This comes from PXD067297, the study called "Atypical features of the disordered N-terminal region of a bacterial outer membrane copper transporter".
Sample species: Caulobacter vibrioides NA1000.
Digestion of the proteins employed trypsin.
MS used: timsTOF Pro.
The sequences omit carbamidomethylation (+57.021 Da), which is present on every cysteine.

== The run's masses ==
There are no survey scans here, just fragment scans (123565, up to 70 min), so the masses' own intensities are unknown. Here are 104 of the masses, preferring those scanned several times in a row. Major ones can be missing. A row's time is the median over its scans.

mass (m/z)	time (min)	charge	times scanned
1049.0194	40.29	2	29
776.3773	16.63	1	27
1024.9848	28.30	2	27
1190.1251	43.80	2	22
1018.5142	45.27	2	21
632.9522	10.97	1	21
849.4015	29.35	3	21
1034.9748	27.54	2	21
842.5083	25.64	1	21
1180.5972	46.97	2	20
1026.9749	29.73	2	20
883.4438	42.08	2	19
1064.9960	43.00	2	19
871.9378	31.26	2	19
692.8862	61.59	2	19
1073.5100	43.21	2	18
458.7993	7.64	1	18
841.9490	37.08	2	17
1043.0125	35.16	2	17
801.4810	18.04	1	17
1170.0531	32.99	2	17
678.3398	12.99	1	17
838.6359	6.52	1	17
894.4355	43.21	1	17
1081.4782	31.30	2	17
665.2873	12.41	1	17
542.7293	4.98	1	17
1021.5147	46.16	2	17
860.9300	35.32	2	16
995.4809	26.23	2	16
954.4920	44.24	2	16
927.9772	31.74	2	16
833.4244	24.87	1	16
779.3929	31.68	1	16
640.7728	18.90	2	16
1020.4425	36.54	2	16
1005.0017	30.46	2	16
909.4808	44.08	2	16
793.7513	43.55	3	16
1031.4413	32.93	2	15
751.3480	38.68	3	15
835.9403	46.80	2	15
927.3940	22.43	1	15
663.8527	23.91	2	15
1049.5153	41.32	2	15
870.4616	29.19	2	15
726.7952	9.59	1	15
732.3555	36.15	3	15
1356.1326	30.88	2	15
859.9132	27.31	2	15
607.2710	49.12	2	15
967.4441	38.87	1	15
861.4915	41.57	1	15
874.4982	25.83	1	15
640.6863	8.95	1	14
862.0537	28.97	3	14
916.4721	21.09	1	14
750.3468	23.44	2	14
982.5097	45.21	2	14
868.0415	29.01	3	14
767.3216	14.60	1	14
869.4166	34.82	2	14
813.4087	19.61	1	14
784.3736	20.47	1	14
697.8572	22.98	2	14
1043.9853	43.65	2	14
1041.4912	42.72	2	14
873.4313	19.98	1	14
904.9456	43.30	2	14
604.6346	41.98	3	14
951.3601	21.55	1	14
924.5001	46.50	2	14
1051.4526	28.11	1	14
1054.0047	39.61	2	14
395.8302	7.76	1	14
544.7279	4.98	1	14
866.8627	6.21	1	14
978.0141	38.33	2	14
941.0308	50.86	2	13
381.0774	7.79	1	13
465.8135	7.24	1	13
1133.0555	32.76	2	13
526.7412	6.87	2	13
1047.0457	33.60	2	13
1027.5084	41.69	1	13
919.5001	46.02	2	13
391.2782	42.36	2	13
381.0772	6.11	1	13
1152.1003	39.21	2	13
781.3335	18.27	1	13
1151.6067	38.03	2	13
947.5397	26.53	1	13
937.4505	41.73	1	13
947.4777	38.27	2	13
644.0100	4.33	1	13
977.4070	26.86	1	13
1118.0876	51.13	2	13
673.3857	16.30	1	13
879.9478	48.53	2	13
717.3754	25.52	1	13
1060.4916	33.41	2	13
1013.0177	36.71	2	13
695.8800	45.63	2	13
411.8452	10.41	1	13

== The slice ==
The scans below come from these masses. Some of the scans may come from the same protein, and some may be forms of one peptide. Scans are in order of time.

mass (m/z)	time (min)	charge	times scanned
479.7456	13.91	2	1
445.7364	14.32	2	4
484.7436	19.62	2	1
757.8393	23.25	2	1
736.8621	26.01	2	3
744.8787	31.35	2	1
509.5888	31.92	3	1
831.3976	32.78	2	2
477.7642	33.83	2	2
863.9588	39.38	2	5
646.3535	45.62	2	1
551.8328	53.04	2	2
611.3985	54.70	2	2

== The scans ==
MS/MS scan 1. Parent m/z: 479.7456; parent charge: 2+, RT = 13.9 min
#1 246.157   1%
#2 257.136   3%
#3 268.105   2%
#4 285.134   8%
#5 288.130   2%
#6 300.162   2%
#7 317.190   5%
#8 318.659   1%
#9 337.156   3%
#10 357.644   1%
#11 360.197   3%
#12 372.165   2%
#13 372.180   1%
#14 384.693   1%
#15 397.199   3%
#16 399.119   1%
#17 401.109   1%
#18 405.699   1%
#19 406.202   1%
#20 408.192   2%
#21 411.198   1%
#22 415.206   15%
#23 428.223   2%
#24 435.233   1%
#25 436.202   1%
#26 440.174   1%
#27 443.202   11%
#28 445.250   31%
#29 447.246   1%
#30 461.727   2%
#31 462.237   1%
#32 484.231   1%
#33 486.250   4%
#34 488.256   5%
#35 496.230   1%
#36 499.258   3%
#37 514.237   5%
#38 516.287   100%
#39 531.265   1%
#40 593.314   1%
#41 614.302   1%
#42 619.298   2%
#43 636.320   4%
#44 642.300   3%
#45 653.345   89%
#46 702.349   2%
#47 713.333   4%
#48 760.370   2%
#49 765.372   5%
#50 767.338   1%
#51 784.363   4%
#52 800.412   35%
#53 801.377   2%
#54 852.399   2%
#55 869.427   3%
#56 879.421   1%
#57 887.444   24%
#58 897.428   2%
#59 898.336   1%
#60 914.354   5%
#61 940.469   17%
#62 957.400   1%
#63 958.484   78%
Identified fragments: y2 246.157, y3 317.190, y4 445.250, y5 516.287, y6 653.345, y7 800.412, y8 887.444, b4 443.202, b5 514.237, b6 642.300, b7 713.333, b8 784.363, y3-NH3 300.162, y4-NH3 428.223, y5-NH3 499.258, y6-NH3 636.320, y6-NH3++ 318.659, y8-H2O 869.427, b3-H2O 288.130, b5-H2O 496.230, b8-NH3 767.338, a4 415.206, a6 614.302, precursor 958.484, int. FH-CO 257.136, int. FH 285.134, int. SFH 372.165, int. FHAQ 484.231
Ranking:
1. ASFHAQAAR: very strong, 99%

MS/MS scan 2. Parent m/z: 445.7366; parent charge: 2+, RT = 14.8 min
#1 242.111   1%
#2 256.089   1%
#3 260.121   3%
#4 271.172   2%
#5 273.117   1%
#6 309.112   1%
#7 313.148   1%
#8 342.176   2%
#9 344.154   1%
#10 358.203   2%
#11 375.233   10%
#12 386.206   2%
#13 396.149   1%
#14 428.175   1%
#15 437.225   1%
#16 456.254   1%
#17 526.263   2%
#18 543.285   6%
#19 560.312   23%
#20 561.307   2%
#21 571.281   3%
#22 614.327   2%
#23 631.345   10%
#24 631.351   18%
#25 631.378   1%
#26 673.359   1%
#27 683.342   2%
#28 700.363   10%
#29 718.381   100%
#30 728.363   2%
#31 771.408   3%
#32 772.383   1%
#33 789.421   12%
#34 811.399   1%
Identified fragments: y3 375.233, y5 560.312, y6 631.351, y7 718.381, y8 789.421, b3 260.121, y2-NH3 271.172, y3-NH3 358.203, y5-NH3 543.285, y6-NH3 614.327, y7-H2O 700.363, y8-H2O 771.408, y8-NH3 772.383, y8-H2O++ 386.206, b3-H2O 242.111, b4-H2O 313.148, b5-NH3 428.175, precursor-NH3++ 437.225, int. SAN 273.117, int. ASAN 344.154
Ranking:
1. TASANASLR: very strong, 99%

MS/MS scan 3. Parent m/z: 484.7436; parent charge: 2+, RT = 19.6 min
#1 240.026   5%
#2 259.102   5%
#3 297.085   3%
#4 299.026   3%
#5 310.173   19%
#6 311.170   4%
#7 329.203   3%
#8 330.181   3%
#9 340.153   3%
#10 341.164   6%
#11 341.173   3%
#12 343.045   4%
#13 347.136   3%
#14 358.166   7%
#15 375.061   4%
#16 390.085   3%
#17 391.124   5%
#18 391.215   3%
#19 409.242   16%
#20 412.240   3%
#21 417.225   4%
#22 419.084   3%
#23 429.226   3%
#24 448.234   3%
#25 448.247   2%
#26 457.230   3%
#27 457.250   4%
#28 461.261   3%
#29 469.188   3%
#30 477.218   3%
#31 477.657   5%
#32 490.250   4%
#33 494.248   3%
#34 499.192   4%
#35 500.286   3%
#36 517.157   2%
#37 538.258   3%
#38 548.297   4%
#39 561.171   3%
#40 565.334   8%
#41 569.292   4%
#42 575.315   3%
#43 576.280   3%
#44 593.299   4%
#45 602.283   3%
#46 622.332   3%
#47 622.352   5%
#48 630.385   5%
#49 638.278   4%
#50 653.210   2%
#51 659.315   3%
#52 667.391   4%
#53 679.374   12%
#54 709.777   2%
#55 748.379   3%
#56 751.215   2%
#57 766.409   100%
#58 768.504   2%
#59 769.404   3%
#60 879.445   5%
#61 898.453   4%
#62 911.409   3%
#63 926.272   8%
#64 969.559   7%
Identified fragments: y2 310.173, y3 409.242, y5 565.334, y6 622.352, y7 679.374, y8 766.409, b4 347.136, b8 659.315, int. SGGG 259.102
Ranking:
1. AMSGGGVVYK: very strong, 99%

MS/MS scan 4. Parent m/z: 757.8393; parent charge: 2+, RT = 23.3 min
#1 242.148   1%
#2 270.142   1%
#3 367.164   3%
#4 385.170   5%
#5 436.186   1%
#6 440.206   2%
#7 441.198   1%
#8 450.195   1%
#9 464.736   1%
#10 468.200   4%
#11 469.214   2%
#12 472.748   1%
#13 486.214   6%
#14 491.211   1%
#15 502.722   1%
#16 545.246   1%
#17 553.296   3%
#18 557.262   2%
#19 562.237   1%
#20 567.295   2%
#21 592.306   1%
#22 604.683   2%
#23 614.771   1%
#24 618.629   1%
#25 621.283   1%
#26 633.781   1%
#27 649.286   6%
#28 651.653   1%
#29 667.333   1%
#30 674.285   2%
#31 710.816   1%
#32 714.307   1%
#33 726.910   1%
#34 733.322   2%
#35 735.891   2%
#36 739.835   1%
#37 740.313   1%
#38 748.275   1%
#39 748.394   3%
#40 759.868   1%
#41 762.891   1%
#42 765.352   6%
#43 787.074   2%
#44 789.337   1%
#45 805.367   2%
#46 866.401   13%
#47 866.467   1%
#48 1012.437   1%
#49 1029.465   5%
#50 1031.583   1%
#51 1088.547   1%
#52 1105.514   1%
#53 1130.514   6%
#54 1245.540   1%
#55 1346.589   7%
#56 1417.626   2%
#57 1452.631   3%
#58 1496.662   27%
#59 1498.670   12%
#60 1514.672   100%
Identified fragments: y6 765.352, y7 866.401, y8 1029.465, y9 1130.514, y10 1245.540, y11 1346.589, y12 1417.626, b3 270.142, b4 385.170, b6 649.286, y8-NH3 1012.437, b4-H2O 367.164, b8-H2O 789.337, a3 242.148, precursor 1514.672, int. YTGQ 450.195
Ranking:
1. PATDTYTGQFEER: very strong, 99%

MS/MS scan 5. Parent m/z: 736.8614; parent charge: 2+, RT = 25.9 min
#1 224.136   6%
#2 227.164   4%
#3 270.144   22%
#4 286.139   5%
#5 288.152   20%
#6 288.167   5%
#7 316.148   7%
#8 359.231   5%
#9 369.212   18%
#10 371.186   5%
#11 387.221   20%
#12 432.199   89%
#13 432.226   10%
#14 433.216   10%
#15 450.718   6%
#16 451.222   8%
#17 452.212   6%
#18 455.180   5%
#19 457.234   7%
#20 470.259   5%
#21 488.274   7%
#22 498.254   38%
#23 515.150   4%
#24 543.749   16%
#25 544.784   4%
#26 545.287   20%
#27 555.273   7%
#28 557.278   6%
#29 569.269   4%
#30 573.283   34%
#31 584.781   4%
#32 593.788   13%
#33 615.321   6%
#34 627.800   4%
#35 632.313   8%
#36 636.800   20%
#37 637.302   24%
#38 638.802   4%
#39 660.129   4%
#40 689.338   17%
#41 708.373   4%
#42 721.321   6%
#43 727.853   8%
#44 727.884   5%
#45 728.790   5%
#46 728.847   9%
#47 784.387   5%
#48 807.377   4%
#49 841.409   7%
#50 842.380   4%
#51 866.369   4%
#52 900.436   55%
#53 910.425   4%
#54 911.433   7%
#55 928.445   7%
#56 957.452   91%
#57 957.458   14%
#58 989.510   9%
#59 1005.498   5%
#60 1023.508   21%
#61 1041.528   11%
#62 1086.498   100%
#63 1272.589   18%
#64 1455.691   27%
Identified fragments: y3 432.199, y4 545.287, y5 632.313, y6 689.338, y8 900.436, y8++ 450.718, y9 957.458, y10 1086.498, y10++ 543.749, y12 1272.589, y12++ 636.800, b3 288.152, b4 387.221, b6 573.283, b8 784.387, b9 841.409, b10 928.445, b11 1041.528, y11-NH3++ 584.781, y12-H2O++ 627.800, b3-H2O 270.144, b4-H2O 369.212, b5-H2O 498.254, b6-H2O 555.273, b10-H2O 910.425, b11-H2O 1023.508, precursor-H2O++ 727.853, int. VEG 286.139, int. SVE 316.148, y12++ M+1 637.302
Ranking:
1. SLSVEGPNGSIPCR: very strong, 99%

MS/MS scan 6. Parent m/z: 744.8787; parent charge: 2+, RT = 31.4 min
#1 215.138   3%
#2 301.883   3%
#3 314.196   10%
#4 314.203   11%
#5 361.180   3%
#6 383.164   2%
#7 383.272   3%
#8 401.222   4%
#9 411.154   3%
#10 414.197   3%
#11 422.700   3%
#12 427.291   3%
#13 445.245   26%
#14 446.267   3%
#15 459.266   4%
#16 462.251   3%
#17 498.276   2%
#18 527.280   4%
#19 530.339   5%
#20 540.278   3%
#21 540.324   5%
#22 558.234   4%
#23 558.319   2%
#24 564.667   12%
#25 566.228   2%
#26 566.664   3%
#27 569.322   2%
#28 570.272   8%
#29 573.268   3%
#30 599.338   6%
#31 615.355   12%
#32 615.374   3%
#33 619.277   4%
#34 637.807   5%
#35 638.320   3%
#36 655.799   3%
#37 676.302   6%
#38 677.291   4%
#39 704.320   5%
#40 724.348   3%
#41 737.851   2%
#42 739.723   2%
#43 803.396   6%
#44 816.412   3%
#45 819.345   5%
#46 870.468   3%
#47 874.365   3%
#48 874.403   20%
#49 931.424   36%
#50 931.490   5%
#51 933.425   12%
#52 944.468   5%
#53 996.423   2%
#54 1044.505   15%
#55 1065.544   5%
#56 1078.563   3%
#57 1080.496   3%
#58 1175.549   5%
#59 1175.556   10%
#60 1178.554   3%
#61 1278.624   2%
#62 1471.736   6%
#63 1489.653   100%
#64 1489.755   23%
Identified fragments: y6 619.277, y7 676.302, y9 874.403, y10 931.424, y11 1044.505, y12 1175.549, y13++ 637.807, b2 215.138, b3 314.203, b4 445.245, b6 615.355, b9 870.468, b5-H2O 540.324, int. VMLG 401.222
Ranking:
1. TLVMLGPTGGQGSDR: very strong, 99%

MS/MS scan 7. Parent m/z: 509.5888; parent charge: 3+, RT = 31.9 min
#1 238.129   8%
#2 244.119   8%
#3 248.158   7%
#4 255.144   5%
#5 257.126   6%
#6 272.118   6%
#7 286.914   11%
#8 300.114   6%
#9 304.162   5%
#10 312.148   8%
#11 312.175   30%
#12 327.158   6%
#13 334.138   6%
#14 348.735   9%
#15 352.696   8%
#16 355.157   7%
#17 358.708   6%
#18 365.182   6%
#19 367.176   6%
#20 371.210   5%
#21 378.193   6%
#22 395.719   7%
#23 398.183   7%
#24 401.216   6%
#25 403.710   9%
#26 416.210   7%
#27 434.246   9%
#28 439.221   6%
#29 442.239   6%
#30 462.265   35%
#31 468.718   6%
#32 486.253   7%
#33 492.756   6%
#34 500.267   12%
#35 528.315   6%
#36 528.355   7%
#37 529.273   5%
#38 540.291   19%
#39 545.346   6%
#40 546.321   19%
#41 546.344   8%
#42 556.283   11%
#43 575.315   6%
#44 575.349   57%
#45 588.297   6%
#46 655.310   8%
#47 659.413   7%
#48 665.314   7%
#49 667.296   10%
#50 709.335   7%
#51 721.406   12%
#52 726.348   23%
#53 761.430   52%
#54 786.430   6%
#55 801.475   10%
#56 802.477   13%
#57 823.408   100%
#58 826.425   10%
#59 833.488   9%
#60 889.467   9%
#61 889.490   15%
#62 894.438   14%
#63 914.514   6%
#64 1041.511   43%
Identified fragments: y2 312.175, y4 540.291, y5 655.310, y6 726.348, y7 823.408, y8 894.438, y9 1041.511, b5 486.253, y6-NH3 709.335, b3-H2O 312.148, int. GVF 304.162, int. APAD 355.157
Ranking:
1. LTDGVFAPADLDHR: very strong, 99%

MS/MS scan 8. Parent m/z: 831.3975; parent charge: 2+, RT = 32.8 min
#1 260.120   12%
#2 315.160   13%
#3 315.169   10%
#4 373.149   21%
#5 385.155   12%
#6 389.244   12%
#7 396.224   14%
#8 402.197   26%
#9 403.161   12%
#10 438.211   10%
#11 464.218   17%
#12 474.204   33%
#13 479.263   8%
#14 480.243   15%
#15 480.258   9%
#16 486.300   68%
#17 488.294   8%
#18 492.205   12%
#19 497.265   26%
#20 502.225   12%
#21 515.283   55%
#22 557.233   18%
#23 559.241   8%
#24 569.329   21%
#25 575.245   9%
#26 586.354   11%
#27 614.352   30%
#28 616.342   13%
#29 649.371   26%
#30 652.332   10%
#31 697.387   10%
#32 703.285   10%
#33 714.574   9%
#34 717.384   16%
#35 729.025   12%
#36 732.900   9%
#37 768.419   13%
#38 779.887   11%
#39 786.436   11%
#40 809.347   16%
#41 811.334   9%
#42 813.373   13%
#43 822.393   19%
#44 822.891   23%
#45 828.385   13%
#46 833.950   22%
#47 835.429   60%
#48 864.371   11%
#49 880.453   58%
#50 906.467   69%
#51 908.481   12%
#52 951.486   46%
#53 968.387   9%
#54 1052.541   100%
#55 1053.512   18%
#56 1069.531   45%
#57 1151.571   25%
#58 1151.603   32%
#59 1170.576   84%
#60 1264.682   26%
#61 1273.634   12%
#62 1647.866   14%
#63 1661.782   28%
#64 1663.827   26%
Identified fragments: y3 389.244, y4 486.300, y5 649.371, y7 835.429, y8 906.467, y9 1069.531, y10 1170.576, b3 260.120, b5 492.205, b4-H2O 373.149, b5-H2O 474.204, b6-H2O 575.245, b8-H2O 809.347, a5 464.218, precursor-H2O++ 822.393, precursor-NH3++ 822.891, precursor 1661.782
Ranking:
1. TASMTTYADAYPLTR: very strong, 99%

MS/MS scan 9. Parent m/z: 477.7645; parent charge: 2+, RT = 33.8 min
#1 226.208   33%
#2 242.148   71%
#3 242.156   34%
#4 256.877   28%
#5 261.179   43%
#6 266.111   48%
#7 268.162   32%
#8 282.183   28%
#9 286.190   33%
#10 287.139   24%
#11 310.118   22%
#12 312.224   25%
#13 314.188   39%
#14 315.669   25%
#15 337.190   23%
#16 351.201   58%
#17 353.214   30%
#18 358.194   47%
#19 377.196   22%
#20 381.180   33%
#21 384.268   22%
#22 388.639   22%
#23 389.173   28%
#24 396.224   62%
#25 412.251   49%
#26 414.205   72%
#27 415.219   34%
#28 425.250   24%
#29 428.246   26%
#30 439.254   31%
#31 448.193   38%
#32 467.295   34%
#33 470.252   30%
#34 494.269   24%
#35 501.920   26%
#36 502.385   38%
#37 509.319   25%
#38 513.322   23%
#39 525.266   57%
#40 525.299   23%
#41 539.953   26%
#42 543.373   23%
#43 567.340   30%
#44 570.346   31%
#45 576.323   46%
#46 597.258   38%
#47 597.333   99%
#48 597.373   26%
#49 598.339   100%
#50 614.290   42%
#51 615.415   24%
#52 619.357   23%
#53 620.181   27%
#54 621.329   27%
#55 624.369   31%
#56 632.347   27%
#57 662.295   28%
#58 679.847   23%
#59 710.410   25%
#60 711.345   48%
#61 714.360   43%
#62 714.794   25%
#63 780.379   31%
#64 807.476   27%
Identified fragments: y3 358.194, y4 415.219, b3 242.148, b5 412.251, b7 597.333, b9 807.476, y5-H2O 525.266
Ranking:
1. GLAAVQGPLE: very strong, 98%

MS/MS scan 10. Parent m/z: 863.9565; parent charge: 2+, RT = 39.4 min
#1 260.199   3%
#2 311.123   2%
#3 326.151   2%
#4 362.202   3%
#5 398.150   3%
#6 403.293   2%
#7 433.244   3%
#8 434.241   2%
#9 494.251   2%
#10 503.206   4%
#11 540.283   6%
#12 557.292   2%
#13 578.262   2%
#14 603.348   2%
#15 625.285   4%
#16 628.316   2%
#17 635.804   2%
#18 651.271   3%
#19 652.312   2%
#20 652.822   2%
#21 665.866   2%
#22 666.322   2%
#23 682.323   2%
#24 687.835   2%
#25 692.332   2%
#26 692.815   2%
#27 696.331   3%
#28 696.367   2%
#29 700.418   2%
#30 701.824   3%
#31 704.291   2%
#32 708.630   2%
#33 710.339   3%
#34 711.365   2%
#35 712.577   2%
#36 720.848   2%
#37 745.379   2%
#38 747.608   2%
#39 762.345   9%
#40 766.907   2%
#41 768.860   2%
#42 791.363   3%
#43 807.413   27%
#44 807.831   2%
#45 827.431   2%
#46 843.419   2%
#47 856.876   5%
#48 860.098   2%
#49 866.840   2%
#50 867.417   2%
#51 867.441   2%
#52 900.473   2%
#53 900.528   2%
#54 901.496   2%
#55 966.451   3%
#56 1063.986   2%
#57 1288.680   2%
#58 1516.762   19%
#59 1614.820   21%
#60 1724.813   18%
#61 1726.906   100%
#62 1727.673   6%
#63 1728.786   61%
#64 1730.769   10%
Identified fragments: y4 362.202, y5 433.244, y7 603.348, y10 900.473, y11++ 494.251, y14 1288.680, y16 1516.762, y17++ 807.413, b5 540.283, b8 827.431, precursor 1726.906
Ranking:
1. LPPMTSLSPAEAVAGSAK: very strong, 99%

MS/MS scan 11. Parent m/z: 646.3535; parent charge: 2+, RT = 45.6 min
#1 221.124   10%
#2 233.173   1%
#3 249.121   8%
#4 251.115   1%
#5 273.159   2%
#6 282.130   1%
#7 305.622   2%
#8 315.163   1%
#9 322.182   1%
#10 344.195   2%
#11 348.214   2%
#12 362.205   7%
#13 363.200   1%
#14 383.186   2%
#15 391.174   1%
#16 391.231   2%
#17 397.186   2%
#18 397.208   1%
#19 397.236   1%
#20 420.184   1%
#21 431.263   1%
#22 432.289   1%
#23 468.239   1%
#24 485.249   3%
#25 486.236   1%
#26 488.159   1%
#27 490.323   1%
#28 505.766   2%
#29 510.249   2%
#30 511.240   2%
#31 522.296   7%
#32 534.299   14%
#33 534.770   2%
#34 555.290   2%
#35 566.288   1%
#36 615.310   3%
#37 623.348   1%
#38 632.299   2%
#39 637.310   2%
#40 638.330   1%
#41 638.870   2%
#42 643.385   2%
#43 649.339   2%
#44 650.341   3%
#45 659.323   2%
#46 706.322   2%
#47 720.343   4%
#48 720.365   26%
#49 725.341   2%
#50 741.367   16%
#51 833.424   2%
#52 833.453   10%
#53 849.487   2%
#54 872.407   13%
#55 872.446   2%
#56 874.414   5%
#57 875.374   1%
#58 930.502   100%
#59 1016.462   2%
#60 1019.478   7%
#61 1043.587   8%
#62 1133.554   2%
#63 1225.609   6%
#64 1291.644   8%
Identified fragments: y4 534.299, y5 649.339, y6 720.365, y7 833.453, y8 930.502, y9 1043.587, y9++ 522.296, b2 249.121, b3 362.205, b6 643.385, y5-NH3 632.299, b3-H2O 344.195, a2 221.124, int. PIAD 397.208
Ranking:
1. TFLPIADYPVR: very strong, 99%

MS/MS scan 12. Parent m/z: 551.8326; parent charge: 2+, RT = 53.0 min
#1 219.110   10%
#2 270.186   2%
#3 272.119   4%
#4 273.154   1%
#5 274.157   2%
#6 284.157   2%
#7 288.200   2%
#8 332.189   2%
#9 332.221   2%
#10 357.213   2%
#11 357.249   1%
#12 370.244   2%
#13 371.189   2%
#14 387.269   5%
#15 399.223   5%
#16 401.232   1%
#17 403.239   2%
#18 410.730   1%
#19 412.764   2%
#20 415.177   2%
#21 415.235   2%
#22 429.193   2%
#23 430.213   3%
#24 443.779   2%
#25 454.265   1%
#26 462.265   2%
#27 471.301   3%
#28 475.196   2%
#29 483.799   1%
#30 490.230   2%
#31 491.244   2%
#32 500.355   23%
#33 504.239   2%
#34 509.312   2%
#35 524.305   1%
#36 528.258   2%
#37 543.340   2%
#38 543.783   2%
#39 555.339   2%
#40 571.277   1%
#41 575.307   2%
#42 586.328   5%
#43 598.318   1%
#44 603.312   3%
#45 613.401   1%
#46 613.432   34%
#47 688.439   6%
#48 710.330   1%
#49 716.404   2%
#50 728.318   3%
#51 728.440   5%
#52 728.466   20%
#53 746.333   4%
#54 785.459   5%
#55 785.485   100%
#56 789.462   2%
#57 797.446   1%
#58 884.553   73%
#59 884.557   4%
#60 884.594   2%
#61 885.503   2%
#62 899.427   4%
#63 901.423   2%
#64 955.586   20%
Identified fragments: y2 288.200, y3 387.269, y4 500.355, y5 613.432, y6 728.466, y7 785.485, y8 884.557, y9 955.586, b2 219.110, b5 490.230, b6 603.312, b7 716.404, y3-NH3 370.244, b8-H2O 797.446, int. GDIL 399.223
Ranking:
1. FAVGDILVLR: very strong, 99%

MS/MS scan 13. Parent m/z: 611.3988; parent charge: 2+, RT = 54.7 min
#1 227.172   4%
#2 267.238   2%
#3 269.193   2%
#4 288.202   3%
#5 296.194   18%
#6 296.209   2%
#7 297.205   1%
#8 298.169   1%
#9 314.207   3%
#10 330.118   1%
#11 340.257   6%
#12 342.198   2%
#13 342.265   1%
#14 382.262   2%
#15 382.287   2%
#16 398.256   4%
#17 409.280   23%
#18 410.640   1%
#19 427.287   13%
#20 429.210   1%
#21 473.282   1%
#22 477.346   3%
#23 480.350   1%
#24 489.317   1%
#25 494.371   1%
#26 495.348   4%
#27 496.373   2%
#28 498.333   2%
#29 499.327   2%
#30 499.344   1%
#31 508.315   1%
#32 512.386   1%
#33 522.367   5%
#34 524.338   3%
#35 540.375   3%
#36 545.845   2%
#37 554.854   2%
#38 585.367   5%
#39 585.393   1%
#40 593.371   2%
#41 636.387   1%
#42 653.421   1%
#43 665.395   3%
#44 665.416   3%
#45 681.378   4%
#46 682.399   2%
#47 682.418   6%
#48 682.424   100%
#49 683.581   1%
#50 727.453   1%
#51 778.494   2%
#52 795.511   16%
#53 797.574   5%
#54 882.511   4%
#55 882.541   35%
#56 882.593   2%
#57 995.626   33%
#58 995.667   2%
Identified fragments: y2 288.202, y4 498.333, y5 585.367, y6 682.424, y7 795.511, y7++ 398.256, y8 882.541, y9 995.626, y10++ 554.854, b2 227.172, b3 340.257, b4 427.287, b5 540.375, y6-NH3 665.395, y7-NH3 778.494, y9-H2O++ 489.317, y10-H2O++ 545.845, b4-H2O 409.280, b5-H2O 522.367, int. ILS-H2O 296.194, int. ILS 314.207
Ranking:
1. LILSLPSPILR: very strong, 99%

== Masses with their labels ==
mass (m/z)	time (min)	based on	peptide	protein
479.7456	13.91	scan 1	ASFHAQAAR	ASC-1 homology domain protein (A0A0H3C5L6)
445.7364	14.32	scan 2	TASANASLR	ASC-1 homology domain protein (A0A0H3C5L6)
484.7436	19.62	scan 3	AMSGGGVVYK	Acetyl esterase (A0A0H3C6L6)
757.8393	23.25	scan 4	PATDTYTGQFEER	ASC-1 homology domain protein (A0A0H3C5L6)
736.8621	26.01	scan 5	SLSVEGPNGSIPCR	Acetyl esterase (A0A0H3C6L6)
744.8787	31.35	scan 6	TLVMLGPTGGQGSDR	Acetyltransferase (A0A0H3CA20)
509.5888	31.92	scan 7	LTDGVFAPADLDHR	Acetyltransferase (A0A0H3CA20)
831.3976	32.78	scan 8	TASMTTYADAYPLTR	Acetyl esterase (A0A0H3C6L6)
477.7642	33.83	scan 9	GLAAVQGPLE	Acetyl esterase (A0A0H3C6L6)
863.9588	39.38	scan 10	LPPMTSLSPAEAVAGSAK	Acetyl esterase (A0A0H3C6L6)
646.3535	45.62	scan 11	TFLPIADYPVR	DUF2891 domain-containing protein (A0A0H3C6W9)
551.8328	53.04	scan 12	FAVGDILVLR	ASC-1 homology domain protein (A0A0H3C5L6)
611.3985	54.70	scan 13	LILSLPSPILR	Acetyl esterase (A0A0H3C6L6)

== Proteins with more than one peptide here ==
- Scans 1, 2, 4 and 12: 4 peptides of ASC-1 homology domain protein (CCNA_00804, A0A0H3C5L6). These scans cover residues 32-41, 45-57, 106-114 and 148-156 of its 161 residues.
- Scans 3, 5, 8, 9, 10 and 13: 6 peptides of Acetyl esterase (CCNA_00810, A0A0H3C6L6). These scans cover residues 45-65, 84-111, 118-131 and 260-274 of its 380 residues.
- Scans 6 and 7: 2 peptides of Acetyltransferase (CCNA_02292, A0A0H3CA20). These scans cover residues 73-86 and 98-112 of its 242 residues.